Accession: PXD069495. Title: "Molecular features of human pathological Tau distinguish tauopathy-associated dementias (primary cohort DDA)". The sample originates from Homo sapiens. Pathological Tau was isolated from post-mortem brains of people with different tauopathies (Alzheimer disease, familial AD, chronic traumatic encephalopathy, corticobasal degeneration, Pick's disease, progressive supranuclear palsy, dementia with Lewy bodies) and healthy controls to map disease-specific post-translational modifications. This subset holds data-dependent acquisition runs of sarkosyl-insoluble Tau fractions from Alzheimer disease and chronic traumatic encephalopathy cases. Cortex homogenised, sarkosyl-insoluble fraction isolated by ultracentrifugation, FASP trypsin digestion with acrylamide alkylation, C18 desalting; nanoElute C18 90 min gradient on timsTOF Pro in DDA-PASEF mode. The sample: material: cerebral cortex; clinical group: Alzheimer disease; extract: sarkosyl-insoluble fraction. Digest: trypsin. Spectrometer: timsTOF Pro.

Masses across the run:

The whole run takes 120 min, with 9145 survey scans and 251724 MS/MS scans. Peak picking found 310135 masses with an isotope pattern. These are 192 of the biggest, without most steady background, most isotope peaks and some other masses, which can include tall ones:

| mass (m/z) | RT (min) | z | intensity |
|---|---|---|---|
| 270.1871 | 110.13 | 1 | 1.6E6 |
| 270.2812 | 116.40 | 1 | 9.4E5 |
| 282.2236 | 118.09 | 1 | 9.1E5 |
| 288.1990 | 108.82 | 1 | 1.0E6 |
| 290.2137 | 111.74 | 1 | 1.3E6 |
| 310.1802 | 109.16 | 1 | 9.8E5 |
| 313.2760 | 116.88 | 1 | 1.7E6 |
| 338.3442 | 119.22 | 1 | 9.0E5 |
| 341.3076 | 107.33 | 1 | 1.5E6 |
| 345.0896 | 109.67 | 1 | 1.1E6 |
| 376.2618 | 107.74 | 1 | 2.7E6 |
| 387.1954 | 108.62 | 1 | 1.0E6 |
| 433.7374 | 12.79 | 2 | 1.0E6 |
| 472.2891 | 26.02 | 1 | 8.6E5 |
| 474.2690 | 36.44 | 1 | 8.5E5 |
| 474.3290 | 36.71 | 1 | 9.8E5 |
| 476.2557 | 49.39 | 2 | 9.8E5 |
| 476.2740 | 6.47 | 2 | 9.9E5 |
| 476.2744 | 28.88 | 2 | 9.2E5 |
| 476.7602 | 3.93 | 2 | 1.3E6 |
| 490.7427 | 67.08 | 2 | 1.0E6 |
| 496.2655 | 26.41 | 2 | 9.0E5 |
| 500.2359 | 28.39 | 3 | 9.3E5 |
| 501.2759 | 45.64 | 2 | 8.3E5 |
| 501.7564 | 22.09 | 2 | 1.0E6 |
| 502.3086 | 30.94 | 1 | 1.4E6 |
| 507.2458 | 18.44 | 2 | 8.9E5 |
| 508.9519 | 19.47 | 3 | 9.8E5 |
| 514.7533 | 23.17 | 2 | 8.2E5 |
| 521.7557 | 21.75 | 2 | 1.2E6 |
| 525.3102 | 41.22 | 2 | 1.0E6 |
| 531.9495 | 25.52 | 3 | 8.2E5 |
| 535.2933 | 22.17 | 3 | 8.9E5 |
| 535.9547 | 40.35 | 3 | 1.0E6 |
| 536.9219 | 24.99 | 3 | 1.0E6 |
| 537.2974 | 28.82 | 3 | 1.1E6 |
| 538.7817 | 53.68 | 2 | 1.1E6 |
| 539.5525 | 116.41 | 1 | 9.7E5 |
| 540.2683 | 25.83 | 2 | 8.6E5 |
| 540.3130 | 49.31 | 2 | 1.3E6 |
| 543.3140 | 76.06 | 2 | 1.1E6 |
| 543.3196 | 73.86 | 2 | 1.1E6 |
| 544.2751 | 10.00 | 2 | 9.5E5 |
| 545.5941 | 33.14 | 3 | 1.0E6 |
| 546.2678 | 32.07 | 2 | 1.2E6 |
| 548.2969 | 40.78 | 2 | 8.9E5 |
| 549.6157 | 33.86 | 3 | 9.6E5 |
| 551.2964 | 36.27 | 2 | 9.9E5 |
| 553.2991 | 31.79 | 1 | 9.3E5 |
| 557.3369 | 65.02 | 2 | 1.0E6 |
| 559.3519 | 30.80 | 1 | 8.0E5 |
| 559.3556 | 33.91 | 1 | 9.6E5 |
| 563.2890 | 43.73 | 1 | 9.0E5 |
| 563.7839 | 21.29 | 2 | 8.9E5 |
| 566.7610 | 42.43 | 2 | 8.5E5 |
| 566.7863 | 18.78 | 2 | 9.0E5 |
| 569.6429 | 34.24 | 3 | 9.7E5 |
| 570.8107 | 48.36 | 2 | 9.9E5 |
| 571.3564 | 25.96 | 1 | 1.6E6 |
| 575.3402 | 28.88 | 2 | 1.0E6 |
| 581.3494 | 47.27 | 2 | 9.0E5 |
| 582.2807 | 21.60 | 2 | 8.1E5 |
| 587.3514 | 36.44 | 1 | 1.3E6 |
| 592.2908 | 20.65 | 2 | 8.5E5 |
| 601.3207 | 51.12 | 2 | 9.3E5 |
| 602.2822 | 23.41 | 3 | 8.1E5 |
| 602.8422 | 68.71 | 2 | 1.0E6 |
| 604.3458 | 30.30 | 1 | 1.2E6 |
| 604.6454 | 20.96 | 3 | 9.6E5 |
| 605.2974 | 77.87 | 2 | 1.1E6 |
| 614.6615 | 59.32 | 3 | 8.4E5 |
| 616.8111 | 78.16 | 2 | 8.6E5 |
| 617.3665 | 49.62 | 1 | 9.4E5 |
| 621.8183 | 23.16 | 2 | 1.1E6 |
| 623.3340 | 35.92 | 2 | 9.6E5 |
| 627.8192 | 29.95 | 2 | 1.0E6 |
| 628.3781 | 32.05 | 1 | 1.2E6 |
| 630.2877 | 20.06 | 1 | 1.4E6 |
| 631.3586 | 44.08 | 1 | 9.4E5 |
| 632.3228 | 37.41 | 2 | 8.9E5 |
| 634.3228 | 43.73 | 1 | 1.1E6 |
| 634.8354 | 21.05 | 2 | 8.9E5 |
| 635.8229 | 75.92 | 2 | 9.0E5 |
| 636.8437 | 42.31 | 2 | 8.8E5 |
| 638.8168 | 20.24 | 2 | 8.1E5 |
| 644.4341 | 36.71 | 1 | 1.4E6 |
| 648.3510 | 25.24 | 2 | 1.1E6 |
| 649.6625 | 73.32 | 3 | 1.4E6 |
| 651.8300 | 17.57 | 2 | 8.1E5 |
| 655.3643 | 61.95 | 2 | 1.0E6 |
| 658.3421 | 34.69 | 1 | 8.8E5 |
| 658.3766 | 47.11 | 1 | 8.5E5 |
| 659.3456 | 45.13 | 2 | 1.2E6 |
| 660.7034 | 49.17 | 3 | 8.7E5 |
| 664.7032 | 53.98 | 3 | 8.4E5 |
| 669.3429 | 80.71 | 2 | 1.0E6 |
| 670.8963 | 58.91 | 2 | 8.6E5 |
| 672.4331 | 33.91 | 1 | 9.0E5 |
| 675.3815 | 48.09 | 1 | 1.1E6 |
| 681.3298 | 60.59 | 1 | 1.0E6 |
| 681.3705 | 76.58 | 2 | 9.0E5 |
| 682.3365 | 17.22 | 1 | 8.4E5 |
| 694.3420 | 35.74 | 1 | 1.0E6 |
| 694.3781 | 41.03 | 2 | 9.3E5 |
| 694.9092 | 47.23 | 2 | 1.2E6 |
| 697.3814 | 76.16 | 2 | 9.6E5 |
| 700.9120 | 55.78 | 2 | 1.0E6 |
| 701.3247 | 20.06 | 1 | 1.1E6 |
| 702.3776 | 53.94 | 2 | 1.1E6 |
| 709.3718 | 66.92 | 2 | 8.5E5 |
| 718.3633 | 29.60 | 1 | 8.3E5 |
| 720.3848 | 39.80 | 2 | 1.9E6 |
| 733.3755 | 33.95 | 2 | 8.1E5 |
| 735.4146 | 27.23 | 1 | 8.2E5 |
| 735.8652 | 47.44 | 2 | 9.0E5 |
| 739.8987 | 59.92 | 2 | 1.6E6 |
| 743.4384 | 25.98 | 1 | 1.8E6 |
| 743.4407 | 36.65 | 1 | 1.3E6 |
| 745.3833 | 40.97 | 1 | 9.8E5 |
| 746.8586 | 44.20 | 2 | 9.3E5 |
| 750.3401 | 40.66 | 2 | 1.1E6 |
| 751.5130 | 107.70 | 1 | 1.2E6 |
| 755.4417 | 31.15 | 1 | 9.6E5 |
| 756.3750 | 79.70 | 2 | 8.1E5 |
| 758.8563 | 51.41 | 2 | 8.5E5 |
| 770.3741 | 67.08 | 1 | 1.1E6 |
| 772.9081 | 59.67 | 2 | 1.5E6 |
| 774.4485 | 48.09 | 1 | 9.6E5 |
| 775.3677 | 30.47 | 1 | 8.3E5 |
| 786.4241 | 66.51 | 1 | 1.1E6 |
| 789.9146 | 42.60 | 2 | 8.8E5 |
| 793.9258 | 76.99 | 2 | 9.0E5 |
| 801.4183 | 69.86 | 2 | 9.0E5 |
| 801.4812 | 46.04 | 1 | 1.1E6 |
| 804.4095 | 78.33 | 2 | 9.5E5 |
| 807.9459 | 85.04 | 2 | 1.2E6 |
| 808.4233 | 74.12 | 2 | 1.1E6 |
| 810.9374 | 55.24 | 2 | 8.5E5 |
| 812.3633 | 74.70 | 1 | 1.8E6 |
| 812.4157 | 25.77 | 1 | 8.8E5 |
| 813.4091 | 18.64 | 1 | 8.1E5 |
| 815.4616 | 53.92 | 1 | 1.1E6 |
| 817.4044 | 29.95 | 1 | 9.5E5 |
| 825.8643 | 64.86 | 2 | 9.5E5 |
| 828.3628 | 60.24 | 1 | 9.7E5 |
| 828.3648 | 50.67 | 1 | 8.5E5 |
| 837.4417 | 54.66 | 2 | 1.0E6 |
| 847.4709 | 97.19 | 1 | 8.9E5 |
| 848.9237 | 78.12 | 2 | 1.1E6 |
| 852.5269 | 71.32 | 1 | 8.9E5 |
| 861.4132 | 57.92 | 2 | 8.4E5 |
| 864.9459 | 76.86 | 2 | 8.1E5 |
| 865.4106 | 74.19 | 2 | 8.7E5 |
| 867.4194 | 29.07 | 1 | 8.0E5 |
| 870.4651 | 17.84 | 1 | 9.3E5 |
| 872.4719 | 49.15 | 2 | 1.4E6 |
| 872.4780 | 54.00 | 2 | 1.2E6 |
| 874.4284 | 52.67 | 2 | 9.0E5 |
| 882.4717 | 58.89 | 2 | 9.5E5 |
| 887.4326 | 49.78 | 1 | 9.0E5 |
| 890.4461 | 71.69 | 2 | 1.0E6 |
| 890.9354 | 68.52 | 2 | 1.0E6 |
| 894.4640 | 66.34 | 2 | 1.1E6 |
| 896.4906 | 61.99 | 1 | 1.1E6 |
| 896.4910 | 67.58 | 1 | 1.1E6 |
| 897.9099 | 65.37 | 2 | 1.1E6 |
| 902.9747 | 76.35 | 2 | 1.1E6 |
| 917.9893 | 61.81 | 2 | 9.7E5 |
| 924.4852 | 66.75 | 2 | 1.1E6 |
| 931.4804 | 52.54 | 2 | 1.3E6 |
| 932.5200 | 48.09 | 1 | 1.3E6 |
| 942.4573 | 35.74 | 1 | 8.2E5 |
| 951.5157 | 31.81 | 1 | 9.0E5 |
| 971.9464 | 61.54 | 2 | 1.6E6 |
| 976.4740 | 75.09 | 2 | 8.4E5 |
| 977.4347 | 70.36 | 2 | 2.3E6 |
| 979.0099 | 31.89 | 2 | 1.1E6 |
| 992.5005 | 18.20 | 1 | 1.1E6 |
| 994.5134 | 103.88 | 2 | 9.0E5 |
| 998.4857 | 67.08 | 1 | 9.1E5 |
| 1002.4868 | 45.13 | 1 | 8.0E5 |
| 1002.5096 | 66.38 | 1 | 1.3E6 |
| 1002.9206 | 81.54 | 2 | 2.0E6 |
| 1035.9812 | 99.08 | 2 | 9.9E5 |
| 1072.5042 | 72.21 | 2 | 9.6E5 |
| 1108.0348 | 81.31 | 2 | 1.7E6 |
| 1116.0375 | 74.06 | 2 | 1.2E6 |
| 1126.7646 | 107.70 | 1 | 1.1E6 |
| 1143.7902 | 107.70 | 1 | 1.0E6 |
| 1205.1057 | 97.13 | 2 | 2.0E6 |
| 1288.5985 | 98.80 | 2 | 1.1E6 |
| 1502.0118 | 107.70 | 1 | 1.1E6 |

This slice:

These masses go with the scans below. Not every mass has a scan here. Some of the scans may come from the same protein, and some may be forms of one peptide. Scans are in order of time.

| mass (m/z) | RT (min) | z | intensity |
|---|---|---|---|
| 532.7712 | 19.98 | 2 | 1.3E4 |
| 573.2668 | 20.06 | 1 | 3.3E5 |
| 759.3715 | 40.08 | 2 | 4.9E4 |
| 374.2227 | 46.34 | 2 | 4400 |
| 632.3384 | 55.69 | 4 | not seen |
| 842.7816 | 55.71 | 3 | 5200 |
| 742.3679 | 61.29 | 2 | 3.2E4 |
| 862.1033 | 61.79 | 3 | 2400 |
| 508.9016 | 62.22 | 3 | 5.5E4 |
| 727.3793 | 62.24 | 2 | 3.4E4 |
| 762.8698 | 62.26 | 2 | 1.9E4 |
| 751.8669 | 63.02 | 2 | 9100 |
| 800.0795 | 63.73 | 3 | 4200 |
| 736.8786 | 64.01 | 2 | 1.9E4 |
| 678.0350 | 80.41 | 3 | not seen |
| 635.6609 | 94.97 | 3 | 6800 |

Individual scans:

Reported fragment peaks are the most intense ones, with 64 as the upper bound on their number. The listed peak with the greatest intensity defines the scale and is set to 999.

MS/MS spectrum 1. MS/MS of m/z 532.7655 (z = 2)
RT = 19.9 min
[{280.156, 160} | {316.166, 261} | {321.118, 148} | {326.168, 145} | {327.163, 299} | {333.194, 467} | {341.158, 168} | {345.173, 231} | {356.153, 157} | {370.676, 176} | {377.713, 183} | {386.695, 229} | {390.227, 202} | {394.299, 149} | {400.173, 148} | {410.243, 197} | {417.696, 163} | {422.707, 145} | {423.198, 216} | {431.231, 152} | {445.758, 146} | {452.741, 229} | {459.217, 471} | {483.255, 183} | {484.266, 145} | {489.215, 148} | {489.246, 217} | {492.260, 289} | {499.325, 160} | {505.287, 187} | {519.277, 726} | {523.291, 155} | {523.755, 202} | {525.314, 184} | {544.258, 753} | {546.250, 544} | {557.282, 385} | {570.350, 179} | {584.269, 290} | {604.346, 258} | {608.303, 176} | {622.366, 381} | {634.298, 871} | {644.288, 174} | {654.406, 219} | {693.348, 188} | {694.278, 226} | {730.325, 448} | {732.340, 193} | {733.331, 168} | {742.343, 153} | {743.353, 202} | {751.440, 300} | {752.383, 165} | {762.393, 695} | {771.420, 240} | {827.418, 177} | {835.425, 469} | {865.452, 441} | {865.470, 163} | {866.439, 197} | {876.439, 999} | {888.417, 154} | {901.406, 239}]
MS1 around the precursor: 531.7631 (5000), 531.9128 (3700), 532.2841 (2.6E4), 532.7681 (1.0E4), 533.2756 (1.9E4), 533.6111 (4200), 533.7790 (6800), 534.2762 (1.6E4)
Top hit: STNKDWWK (0.99)
Annotated peaks: y6 at 876.44, y4 at 634.30, y3 at 519.28, y5 at 762.39, b5 at 546.25, y2 at 333.19, y2-NH3 at 316.17, y7^2+ at 489.25, parent-H2O^2+ at 523.76, b6 at 732.34, b4 at 431.23

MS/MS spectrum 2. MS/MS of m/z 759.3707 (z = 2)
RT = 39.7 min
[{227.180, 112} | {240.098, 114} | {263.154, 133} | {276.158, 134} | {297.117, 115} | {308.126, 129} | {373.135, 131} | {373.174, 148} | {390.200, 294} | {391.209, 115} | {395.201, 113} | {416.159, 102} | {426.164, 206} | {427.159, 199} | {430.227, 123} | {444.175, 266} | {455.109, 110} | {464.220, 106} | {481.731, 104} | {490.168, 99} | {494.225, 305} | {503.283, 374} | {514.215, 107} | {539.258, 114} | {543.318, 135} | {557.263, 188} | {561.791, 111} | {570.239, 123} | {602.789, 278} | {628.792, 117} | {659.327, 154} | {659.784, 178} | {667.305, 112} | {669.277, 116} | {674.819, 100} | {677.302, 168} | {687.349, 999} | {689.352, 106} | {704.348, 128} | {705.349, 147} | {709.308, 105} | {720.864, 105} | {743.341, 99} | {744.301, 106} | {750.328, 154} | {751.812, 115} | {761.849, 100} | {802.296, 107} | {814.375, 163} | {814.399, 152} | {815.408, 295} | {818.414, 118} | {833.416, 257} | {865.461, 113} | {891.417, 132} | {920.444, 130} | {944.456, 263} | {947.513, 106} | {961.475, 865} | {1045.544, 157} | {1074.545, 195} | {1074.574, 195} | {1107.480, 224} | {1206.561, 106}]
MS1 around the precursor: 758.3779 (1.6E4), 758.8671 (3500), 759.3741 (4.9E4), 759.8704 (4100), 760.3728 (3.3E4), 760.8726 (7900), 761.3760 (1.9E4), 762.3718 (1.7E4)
Top hit: EANELQQW[Oxidation]INEK (0.75)
Annotated peaks: y5-H2O at 687.35, y7 at 961.48, y4 at 503.28, y6-H2O at 815.41, y3 at 390.20, b4 at 444.18, y7-NH3 at 944.46, y6 at 833.42, b4-H2O at 426.16, y8 at 1074.55, b5 at 557.26, y10^2+ at 659.33, y3-NH3 at 373.17, y5 at 705.35, y2 at 276.16, b3-H2O at 297.12, b6-H2O at 667.31

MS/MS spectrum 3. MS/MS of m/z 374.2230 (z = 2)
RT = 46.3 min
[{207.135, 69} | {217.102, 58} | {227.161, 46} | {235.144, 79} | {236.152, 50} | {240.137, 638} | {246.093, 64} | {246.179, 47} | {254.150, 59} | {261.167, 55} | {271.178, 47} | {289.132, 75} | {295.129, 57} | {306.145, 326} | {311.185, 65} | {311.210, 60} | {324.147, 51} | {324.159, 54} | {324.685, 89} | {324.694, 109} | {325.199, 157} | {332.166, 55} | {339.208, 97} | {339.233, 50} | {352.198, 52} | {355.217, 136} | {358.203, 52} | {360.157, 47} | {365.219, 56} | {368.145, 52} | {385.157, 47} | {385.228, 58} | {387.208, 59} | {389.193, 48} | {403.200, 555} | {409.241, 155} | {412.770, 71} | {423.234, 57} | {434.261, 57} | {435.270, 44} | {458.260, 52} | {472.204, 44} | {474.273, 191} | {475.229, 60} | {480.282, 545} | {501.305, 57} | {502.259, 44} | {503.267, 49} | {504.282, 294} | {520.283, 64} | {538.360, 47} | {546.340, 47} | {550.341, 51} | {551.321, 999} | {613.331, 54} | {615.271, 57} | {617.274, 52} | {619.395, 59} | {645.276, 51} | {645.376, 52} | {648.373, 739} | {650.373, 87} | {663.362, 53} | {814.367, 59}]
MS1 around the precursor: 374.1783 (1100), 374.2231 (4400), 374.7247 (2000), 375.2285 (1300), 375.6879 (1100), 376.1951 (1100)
Top hit: VPAAYVK (0.95)
Annotated peaks: y5 at 551.32, y6 at 648.37, y4 at 480.28, internal AAY at 306.15, a5 at 474.27, y3 at 409.24, b4 at 339.21, y6^2+ at 324.69, parent-H2O^2+ at 365.22, y2 at 246.18, b5 at 502.26

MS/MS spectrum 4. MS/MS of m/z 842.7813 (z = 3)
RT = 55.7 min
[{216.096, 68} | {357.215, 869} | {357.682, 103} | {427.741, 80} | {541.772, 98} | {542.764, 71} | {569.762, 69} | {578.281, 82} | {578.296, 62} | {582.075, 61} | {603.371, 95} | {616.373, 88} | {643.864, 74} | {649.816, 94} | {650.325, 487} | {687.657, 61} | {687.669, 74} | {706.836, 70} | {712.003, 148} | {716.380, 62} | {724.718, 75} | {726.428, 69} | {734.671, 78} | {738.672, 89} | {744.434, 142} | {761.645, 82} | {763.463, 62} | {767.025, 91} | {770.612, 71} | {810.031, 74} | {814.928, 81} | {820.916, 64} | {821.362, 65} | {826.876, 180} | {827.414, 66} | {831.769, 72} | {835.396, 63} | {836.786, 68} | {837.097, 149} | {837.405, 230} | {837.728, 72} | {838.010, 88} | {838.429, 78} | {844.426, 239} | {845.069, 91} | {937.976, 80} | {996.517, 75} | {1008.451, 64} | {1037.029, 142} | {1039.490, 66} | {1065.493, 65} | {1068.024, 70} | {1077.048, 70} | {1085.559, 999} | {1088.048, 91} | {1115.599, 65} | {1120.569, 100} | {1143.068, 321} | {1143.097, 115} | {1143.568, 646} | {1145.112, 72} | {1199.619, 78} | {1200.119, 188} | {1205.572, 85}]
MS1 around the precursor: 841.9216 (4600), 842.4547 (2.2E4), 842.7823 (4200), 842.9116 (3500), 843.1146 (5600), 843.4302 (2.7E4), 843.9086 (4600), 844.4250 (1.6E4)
Top hit: KLDPAQSASREN[Deamidated]LLEEQGSIALR (0.80)
Annotated peaks: y20^2+ at 1085.56, b3 at 357.22, y21^2+ M+1 at 1143.57, y21^2+ at 1143.07, y22^2+ M+1 at 1200.12, parent-NH3^3+ at 837.10, y7 at 744.43, y19^2+ at 1037.03, b12^2+ at 649.82, y6 at 616.37, y14^2+ at 814.93, y22^2+ at 1199.62, y20-NH3^2+ at 1077.05, y7-H2O at 726.43, parent-H2O^3+ at 836.79, b15^2+ at 827.41, y10 at 1115.60

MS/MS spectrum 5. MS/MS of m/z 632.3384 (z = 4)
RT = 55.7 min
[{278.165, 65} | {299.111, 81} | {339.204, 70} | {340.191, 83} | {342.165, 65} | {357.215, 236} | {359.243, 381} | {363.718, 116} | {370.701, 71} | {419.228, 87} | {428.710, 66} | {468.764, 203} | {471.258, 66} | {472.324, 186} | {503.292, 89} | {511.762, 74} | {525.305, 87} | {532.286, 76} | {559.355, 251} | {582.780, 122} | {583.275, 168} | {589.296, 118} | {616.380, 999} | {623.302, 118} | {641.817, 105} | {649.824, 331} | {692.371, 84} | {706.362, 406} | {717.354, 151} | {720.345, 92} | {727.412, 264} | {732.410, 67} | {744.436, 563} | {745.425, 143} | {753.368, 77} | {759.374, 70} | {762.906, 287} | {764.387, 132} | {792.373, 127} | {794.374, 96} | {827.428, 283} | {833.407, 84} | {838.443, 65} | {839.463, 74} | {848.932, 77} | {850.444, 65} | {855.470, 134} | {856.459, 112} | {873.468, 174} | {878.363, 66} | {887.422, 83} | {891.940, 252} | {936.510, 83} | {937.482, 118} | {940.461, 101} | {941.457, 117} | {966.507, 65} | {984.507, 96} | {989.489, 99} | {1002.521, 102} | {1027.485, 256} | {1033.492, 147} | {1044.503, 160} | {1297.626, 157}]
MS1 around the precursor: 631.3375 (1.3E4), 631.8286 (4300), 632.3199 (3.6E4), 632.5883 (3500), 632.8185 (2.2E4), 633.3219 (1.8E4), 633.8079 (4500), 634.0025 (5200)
Top hit: KLDPAQSASREN[Deamidated]LLEEQGSIALR (0.90)
Annotated peaks: y6 at 616.38, y7 at 744.44, b13^2+ at 706.36, y3 at 359.24, b12^2+ at 649.82, b14^2+ at 762.91, b15^2+ at 827.43, y7-NH3 at 727.41, b16^2+ at 891.94, y5 at 559.36, b3 at 357.22, y4 at 472.32, y8 at 873.47, y8-H2O at 855.47, y17^2+ at 937.48, y7-H2O^2+ at 363.72, y8-NH3 at 856.46, y9 at 1002.52, b5 at 525.31, b3-NH3 at 340.19, b7^2+ at 370.70, b3-H2O at 339.20

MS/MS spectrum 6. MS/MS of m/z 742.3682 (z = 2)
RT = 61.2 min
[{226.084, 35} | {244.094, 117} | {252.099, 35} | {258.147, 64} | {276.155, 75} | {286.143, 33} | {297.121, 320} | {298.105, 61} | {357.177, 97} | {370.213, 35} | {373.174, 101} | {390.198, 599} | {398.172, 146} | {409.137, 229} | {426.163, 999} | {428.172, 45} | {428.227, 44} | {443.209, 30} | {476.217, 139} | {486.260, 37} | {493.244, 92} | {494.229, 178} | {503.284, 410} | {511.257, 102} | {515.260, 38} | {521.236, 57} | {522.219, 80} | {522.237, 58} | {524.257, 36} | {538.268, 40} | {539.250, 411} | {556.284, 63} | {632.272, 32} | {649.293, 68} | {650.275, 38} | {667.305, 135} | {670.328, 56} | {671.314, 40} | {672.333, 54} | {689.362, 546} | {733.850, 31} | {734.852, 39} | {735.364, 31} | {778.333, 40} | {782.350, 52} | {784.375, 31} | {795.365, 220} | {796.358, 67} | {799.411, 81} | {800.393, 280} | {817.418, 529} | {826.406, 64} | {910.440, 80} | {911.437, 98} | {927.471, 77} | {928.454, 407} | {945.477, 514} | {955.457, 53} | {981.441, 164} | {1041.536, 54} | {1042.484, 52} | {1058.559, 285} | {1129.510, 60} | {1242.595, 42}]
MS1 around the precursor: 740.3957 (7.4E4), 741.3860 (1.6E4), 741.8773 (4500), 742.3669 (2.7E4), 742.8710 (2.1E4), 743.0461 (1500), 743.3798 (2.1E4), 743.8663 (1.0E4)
Top hit: [Glu->pyro-Glu]-EANELQQWINEK (0.75)
Annotated peaks: b4 at 426.16, y3 at 390.20, y5 at 689.36, y6 at 817.42, y7 at 945.48, b5 at 539.25, y4 at 503.28, y7-NH3 at 928.45, b3 at 297.12, y8 at 1058.56, y6-NH3 at 800.39, b4-NH3 at 409.14, b7 at 795.37, b8 at 981.44, b6 at 667.31, internal NE at 244.09, y3-NH3 at 373.17, internal NEL at 357.18, y6-H2O at 799.41, b5-NH3 at 522.22, y7-H2O at 927.47, y2 at 276.16, b6-H2O at 649.29, y2-H2O at 258.15, internal LQQW at 556.28, b5-H2O at 521.24, y8-NH3 at 1041.54, y5-NH3 at 672.33, internal QWI at 428.23, b7-NH3 at 778.33, b6-NH3 at 650.28, y4-NH3 at 486.26, internal NE-H2O at 226.08, parent-NH3^2+ at 733.85

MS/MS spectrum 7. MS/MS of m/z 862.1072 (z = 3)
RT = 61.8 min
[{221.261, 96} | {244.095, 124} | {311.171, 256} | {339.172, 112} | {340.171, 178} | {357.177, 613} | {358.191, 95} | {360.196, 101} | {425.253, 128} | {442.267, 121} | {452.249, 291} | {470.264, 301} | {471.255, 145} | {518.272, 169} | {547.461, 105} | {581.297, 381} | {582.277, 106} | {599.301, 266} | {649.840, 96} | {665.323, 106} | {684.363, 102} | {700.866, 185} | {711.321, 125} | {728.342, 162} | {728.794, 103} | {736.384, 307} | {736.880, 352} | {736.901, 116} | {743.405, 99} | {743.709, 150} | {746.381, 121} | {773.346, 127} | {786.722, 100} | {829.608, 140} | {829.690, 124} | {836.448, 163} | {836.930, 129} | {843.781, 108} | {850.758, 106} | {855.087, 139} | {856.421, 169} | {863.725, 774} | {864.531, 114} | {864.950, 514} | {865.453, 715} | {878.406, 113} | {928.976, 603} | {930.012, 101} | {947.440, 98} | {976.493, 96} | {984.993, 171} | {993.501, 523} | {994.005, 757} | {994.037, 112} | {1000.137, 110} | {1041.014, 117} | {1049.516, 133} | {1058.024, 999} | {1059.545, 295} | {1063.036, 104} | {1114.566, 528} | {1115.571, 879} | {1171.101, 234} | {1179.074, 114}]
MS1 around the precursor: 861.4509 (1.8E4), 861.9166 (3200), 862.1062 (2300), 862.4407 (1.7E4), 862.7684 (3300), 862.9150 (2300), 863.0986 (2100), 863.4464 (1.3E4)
Top hit: ENLLEEQGSIALRQEQIDNQTR (0.99)
Annotated peaks: y18^2+ at 1058.02, y17^2+ M+1 at 994.01, y15^2+ M+1 at 865.45, b3 at 357.18, y16^2+ at 928.98, y19^2+ at 1114.57, y17^2+ at 993.50, y15^2+ at 864.95, b5-H2O at 581.30, y12^2+ M+1 at 736.88, y12^2+ at 736.38, b4 at 470.26, b4-H2O at 452.25, b5 at 599.30, y20^2+ at 1171.10, y11^2+ at 700.87, y17-NH3^2+ at 984.99, y4 at 518.27, b7 at 856.42, y14^2+ at 836.45, b6 at 728.34, y18-NH3^2+ at 1049.52, b6-NH3 at 711.32, b2 at 244.10, a4 at 442.27, y6 at 746.38, b3-H2O at 339.17, b5-NH3 at 582.28, b17^2+ at 976.49

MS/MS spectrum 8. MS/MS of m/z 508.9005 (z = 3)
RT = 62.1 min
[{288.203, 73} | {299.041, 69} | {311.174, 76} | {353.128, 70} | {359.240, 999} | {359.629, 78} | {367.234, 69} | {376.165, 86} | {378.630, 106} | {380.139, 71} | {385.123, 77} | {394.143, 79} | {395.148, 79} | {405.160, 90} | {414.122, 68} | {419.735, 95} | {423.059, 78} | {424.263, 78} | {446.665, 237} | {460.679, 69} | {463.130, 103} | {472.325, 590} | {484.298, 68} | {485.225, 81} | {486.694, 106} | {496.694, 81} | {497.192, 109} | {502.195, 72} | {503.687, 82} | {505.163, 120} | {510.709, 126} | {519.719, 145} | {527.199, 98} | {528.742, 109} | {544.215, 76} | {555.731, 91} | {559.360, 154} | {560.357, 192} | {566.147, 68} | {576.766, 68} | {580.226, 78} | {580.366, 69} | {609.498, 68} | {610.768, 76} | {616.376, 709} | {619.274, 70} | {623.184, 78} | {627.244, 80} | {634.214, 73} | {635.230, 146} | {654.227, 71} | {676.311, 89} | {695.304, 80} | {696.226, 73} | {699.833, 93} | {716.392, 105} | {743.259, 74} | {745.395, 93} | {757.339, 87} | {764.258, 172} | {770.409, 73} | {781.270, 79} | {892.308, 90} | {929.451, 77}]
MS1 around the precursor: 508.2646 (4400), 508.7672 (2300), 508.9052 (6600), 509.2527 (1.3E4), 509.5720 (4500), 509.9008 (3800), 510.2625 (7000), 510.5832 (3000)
Relative to scan 5, this peptide measures about 1001.64 Da lighter. Recurring here: that scan's y3, y4, y5 and y6.
Top hit: ENLLEEQGSIALR, carrying an iron(III) ion in place of three protons (+52.911 Da) at an undetermined site (0.90)
Annotated peaks: y3 at 359.24, y6 at 616.38, y4 at 472.33, y5 at 559.36, y2 at 288.20

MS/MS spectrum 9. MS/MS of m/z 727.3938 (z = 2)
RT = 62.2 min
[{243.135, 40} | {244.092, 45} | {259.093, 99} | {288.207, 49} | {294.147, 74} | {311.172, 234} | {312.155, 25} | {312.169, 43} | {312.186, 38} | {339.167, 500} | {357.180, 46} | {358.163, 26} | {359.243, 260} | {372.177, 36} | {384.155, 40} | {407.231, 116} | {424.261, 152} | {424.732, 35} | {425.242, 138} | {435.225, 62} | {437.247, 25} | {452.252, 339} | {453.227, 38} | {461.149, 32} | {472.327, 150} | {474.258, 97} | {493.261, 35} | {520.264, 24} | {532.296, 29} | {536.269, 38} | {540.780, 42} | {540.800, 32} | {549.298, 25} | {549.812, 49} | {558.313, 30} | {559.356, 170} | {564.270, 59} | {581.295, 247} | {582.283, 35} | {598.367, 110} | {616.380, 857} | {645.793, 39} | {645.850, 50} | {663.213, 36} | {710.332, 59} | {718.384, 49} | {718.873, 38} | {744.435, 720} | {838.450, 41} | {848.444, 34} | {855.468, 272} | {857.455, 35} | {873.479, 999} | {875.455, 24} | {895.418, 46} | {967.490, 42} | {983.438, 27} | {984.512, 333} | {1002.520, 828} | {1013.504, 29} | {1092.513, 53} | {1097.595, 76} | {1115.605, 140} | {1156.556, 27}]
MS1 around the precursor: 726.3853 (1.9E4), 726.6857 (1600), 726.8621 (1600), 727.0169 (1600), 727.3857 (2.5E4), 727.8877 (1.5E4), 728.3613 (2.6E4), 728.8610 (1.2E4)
Against scan 8, the neutral mass is about 70.91 Da lighter. The peaks in common include scan 8's y2, y3, y4, y5 and y6.
Top hit: [Glu->pyro-Glu]-ENLLEEQGSIALR (0.75)
Annotated peaks: y8 at 873.48, y6 at 616.38, y9 at 1002.52, y7 at 744.44, b3 at 339.17, b4 at 452.25, y9-H2O at 984.51, y8-H2O at 855.47, y3 at 359.24, b5 at 581.30, a3 at 311.17, y5 at 559.36, y4 at 472.33, y10 at 1115.61, y6-H2O at 598.37, internal EE at 259.09, y10-H2O at 1097.60, b4-NH3 at 435.23, b5-NH3 at 564.27, b6 at 710.33, y2 at 288.21, parent-H2O^2+ at 718.38, b8 at 895.42, internal LE at 243.14, parent-NH3^2+ at 718.87, internal LEE at 372.18, y9-NH3^2+ at 493.26, y10^2+ at 558.31, y10-H2O^2+ at 549.30, y8^2+ at 437.25

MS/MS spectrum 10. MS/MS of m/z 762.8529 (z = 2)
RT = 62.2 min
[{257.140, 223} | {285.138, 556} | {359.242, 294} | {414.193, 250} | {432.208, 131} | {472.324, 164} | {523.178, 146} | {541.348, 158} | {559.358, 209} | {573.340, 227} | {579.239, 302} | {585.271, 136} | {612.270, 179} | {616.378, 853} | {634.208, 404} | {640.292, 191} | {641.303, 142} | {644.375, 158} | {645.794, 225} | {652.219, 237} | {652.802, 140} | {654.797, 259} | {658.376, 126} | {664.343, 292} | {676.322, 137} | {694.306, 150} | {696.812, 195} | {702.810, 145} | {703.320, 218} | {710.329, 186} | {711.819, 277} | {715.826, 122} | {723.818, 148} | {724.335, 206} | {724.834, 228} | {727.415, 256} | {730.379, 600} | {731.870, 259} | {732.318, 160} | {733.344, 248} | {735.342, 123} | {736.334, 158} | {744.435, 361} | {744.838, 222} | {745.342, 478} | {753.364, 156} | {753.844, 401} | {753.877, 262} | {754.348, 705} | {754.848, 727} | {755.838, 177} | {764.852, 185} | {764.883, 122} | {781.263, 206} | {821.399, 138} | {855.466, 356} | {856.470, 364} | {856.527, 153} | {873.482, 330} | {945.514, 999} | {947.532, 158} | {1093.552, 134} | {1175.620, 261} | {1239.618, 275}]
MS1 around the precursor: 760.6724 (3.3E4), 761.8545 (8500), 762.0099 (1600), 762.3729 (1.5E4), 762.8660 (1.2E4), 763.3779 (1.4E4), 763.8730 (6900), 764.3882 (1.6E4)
The same neutral mass as scan 8, in a different charge state and at about the same time. A modification may sit on another residue here, which would move the fragments between the two sites. Recurring here: that scan's y3, y4, y5 and y6.
Top hit: ENLLEEQGSIALR, carrying an iron(III) ion in place of three protons (+52.911 Da) at an undetermined site (0.90)
Annotated peaks: y6 at 616.38, parent-NH3^2+ M+1 at 754.85, parent-NH3^2+ at 754.35, b5-H2O at 634.21, parent-H2O^2+ at 753.84, y8-H2O M+1 at 856.47, y7 at 744.44, y8-H2O at 855.47, y8 at 873.48, y3 at 359.24, y7-NH3 at 727.42, b5 at 652.22, y5 at 559.36, b6 at 781.26, y4 at 472.32, y5-H2O at 541.35, b4 at 523.18

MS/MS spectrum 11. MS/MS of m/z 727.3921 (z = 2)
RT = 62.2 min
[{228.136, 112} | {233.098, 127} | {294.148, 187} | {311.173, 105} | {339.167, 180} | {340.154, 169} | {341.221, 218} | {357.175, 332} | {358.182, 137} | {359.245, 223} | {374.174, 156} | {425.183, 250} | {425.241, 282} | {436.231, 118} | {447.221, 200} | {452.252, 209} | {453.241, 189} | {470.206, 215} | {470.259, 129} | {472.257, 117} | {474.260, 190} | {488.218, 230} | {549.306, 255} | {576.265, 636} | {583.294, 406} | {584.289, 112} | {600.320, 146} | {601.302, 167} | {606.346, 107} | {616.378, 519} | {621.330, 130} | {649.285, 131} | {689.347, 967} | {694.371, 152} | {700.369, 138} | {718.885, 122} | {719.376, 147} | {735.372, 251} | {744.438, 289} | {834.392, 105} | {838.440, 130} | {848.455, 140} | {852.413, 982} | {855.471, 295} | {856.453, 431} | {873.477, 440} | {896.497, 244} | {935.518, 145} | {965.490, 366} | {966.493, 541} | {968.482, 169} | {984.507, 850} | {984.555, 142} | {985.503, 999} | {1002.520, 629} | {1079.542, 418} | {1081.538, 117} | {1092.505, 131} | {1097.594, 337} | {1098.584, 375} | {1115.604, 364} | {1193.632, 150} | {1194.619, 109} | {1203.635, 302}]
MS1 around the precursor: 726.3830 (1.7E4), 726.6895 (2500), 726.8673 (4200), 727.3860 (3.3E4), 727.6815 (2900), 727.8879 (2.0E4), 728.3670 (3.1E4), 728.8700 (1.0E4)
Compared with scan 10, the neutral mass is about 70.92 Da lighter. Recurring here: scan 10's y3, y6, y7 and y8.
Top hit: ENLLE[Dehydrated]EQGSIALR (0.75) / E[Dehydrated]NLLEEQGSIALR (0.10)
The fragments leave the site open.
Annotated peaks for the leading candidate: y9 M+1 at 985.50, y9 at 984.51, y9-H2O at 966.49, y6 at 616.38, y8 at 873.48, y8-NH3 at 856.45, y10 at 1097.59, b3 at 357.18, y8-H2O at 855.47, y7 at 744.44, y10^2+ at 549.31, y3 at 359.25, internal NLL at 341.22, b4-H2O at 452.25, b4-NH3 at 453.24, b3-H2O at 339.17, b3-NH3 at 340.15, y11-NH3 at 1193.63, b4 at 470.26, parent-NH3^2+ at 718.89

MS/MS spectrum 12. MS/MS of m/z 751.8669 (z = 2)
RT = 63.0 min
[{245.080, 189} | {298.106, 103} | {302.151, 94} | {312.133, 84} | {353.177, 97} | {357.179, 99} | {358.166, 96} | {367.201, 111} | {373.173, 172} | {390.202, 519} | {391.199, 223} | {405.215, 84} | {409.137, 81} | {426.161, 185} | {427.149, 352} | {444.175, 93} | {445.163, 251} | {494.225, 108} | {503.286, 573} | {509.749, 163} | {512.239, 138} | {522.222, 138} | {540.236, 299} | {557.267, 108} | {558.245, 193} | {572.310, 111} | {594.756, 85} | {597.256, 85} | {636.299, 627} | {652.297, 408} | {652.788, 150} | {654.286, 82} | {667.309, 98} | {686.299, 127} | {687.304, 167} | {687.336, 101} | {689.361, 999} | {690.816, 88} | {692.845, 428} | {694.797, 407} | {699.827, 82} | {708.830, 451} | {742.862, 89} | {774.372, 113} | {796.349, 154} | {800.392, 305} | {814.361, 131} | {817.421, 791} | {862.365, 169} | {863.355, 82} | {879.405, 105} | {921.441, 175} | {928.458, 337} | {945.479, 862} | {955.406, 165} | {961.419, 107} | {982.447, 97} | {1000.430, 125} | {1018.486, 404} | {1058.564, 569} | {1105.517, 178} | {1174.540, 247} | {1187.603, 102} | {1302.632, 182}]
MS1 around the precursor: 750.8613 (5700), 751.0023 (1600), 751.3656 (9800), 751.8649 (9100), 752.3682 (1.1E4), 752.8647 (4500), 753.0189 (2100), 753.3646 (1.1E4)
Top hit: EAN[Deamidated]ELQQWINEK (0.99)
Annotated peaks: y5 at 689.36, y7 at 945.48, y6 at 817.42, y4 at 503.29, y8 at 1058.56, y3 at 390.20, b4-H2O at 427.15, y7-NH3 at 928.46, y6-NH3 at 800.39, b5-H2O at 540.24, b4 at 445.16, b5 at 558.25, y10 at 1302.63, y3-NH3 at 373.17, b7-H2O at 796.35, b7 at 814.36, b6 at 686.30, b8 at 1000.43, b3-H2O at 298.11, y9 at 1187.60, y11^2+ at 687.34, internal INE at 357.18, parent-H2O^2+ at 742.86

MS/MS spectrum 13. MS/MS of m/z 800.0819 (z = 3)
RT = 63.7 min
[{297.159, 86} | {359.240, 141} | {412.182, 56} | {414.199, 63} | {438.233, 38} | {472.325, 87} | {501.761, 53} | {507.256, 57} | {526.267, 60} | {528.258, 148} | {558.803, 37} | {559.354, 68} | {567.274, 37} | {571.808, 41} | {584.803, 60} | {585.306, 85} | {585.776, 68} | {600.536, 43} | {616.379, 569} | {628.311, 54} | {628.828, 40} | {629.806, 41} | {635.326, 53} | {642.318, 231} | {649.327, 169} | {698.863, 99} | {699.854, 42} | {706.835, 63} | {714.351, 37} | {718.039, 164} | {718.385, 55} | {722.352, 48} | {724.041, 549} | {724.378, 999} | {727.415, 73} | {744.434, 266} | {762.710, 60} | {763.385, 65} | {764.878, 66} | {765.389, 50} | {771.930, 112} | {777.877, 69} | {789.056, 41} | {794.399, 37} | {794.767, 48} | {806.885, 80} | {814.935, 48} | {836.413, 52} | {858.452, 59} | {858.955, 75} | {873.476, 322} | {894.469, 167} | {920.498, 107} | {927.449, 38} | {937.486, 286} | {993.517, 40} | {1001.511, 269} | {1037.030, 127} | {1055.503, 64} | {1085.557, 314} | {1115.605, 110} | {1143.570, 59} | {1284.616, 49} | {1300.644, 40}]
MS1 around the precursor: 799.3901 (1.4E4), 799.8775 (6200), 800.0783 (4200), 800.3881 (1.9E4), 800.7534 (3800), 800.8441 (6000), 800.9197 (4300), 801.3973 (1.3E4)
Compared with scan 5, this peptide measures about 128.10 Da lighter. Recurring here: scan 5's y3, y4, y5, y6, y7, y8 and y17^2+. Moved by the same mass, divided by the ion's charge: that scan's b12^2+ to 585.78 (b11^2+ here), b13^2+ to 642.32 (b12^2+ here), b14^2+ to 698.86 (b13^2+ here), b15^2+ to 763.39 (b14^2+ here).
Top hit: LDPAQSASREN[Deamidated]LLEEQGSIALR (0.98)
Annotated peaks: y20^3+ M+1 at 724.38, y6 at 616.38, y20^3+ at 724.04, y8 at 873.48, y20^2+ at 1085.56, y17^2+ at 937.49, y18^2+ at 1001.51, y7 at 744.43, b12^2+ at 642.32, b10^2+ at 528.26, y3 at 359.24, y19^2+ at 1037.03, y10 at 1115.61, b13^2+ at 698.86, y4 at 472.33, y15^2+ M+1 at 858.96, y7-NH3 at 727.42, b11^2+ at 585.78, y5 at 559.35, b14^2+ at 763.39, b10 at 1055.50, y15^2+ at 858.45, b5-H2O at 507.26, internal DPAQ at 412.18, y9^2+ at 501.76, y14^2+ at 814.94, parent-NH3^3+ at 794.40

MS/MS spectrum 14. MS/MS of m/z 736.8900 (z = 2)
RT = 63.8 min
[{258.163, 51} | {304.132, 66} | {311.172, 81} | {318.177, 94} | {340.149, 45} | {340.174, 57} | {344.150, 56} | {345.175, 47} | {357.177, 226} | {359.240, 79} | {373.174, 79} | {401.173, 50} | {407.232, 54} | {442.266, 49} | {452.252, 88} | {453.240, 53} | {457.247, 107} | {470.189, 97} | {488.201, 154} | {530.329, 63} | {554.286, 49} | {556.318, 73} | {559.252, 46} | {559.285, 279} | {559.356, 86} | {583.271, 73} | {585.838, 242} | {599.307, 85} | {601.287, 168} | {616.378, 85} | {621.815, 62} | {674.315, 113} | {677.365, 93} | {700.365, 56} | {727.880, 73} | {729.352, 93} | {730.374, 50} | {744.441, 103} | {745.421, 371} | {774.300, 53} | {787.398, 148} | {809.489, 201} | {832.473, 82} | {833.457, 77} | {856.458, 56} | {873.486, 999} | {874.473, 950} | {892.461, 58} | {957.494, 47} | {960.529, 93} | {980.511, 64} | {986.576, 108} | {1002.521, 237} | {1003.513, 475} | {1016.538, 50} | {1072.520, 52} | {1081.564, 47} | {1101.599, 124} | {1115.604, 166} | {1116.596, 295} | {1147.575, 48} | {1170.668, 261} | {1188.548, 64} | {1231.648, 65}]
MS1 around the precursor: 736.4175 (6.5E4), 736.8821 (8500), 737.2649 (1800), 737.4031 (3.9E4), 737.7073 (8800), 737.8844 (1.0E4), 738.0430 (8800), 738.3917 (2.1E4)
Compared with scan 13, this peptide measures about 925.46 Da lighter. The peaks in common include that scan's y3, y5 and y6.
Top hit: ENLLEEQ[Deamidated]GSIALR (0.90) / ENLLEEQGSIALR via the M+1 peak (0.10)
The 1 Da shift has two readings: isotope or deamidation.
Annotated peaks for the leading candidate: y8 at 874.47, y9 at 1003.51, y7 at 745.42, y10 at 1116.60, b3 at 357.18, b4-H2O at 452.25, y5 at 559.36, b5 at 599.31, y6 at 616.38, y3 at 359.24, parent-H2O^2+ at 727.88, y8-H2O at 856.46, b4-NH3 at 453.24, b3-NH3 at 340.15

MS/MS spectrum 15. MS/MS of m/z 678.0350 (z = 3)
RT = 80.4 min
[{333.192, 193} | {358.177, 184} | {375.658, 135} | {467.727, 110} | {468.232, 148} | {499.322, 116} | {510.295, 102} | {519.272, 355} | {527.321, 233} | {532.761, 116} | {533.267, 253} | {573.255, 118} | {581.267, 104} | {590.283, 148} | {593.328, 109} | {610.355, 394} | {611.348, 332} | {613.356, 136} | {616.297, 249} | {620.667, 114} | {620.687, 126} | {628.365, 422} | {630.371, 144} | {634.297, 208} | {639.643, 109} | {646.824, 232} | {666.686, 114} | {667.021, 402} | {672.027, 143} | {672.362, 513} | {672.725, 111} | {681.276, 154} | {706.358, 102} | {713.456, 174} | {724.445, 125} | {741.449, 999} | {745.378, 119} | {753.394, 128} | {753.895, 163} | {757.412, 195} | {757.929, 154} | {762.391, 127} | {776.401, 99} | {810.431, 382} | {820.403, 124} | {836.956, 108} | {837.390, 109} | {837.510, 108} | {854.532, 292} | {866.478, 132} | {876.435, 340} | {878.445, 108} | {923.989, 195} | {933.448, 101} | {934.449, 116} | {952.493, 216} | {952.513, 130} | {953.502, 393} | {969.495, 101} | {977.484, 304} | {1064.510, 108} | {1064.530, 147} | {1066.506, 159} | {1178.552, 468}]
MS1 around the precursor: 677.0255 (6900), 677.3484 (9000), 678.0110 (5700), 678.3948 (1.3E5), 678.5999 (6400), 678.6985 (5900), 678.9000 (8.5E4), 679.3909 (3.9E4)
Compared with scan 1, the neutral mass is about 967.57 Da heavier. Shared peaks include that scan's y2, y3, y4, y5 and y6.
Top hit: KGDILTLLNSTNKDWWK (0.99)
Annotated peaks: b7 at 741.45, parent-NH3^3+ at 672.36, y9 at 1178.55, b6 at 628.37, b6-H2O at 610.36, y3 at 519.27, y6 at 876.44, y7 at 977.48, b8 at 854.53, b5 at 527.32, y16^2+ at 952.49, y4 at 634.30, b14^2+ at 757.41, y15^2+ at 923.99, y2 at 333.19, a7 at 713.46, y12^2+ M+1 at 753.90, parent-H2O^3+ at 672.03, y14^2+ at 866.48, y12^2+ at 753.39, y5 at 762.39, a5 at 499.32, y8^2+ at 532.76, b8-NH3 at 837.51, y8 at 1064.51, y9-NH3^2+ at 581.27, b5-NH3 at 510.30

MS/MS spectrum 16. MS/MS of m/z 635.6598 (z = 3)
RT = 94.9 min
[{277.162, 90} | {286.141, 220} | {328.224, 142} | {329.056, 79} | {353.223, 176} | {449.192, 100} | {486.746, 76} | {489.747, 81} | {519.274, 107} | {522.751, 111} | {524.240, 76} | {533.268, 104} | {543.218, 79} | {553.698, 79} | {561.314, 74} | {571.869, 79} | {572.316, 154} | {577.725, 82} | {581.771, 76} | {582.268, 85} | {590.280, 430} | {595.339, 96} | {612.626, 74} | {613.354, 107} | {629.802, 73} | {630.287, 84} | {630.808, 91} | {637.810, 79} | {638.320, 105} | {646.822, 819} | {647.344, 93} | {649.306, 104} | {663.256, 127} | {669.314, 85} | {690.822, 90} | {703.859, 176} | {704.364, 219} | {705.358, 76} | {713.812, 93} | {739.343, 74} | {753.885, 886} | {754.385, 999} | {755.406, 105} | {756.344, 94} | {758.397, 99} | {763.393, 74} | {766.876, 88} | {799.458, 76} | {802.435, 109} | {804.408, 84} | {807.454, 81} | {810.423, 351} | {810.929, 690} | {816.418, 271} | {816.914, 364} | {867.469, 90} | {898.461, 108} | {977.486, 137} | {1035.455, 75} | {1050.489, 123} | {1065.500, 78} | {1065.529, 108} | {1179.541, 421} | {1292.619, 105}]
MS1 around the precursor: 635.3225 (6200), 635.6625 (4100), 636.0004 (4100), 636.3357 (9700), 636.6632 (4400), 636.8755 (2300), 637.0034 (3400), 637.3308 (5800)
Top hit: GDILTLLN[Deamidated]STNKDWWK (0.35) / GDILTLLNSTN[Deamidated]KDWWK (0.20)
The fragments leave the site open.
Annotated peaks for the leading candidate: y12^2+ M+1 at 754.39, y12^2+ at 753.89, y10^2+ at 646.82, y9^2+ at 590.28, y9 at 1179.54, y13^2+ at 810.42, b3 at 286.14, internal ILT at 328.22, y7 at 977.49, b6 at 613.35, y3 at 519.27, y10 at 1292.62, b6-H2O at 595.34, y9-NH3^2+ M+1 at 582.27, y10-H2O^2+ at 637.81, y8-NH3^2+ at 524.24, y9-NH3^2+ at 581.77

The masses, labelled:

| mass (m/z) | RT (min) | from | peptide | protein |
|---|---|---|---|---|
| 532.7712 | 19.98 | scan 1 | STNKDWWK | SPTAN1 |
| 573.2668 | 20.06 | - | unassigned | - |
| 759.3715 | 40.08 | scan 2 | EANELQQW[Oxidation]INEK (uncertain) | SPTAN1, if the peptide is right |
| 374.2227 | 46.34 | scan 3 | VPAAYVK | SPTAN1 |
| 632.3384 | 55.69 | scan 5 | KLDPAQSASREN[Deamidated]LLEEQGSIALR | SPTAN1 |
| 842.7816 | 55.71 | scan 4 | KLDPAQSASREN[Deamidated]LLEEQGSIALR (uncertain) | SPTAN1, if the peptide is right |
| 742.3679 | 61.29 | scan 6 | [Glu->pyro-Glu]-EANELQQWINEK (uncertain) | SPTAN1, if the peptide is right |
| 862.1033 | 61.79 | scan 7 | ENLLEEQGSIALRQEQIDNQTR | SPTAN1 |
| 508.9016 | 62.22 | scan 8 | ENLLEEQGSIALR, carrying an iron(III) ion in place of three protons (+52.911 Da) at an undetermined site | SPTAN1 |
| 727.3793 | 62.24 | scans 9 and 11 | ENLLE[Dehydrated]EQGSIALR (site uncertain) | SPTAN1 |
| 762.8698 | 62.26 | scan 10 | ENLLEEQGSIALR + an iron(III) ion in place of three protons (+52.911 Da) (site open) | SPTAN1 |
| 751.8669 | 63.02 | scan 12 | EAN[Deamidated]ELQQWINEK | SPTAN1 |
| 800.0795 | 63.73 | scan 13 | LDPAQSASREN[Deamidated]LLEEQGSIALR | SPTAN1 |
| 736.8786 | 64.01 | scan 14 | ENLLEEQ[Deamidated]GSIALR | SPTAN1 |
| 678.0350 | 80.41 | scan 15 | KGDILTLLNSTNKDWWK | SPTAN1 |
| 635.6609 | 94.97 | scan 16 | GDILTLLN[Deamidated]STNKDWWK (only a guess) | SPTAN1, if the peptide is right |

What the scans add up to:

- Scans 1, 3, 5, 7, 8, 10, 11, 12, 13, 14 and 15: 8 peptides of Spectrin alpha chain, non-erythrocytic 1 (SPTAN1, Q13813). These scans cover residues 990-1006, 1016-1054 and 1099-1110 of its 2472 residues. Scans 2, 4, 6, 9 and 16 may belong here too.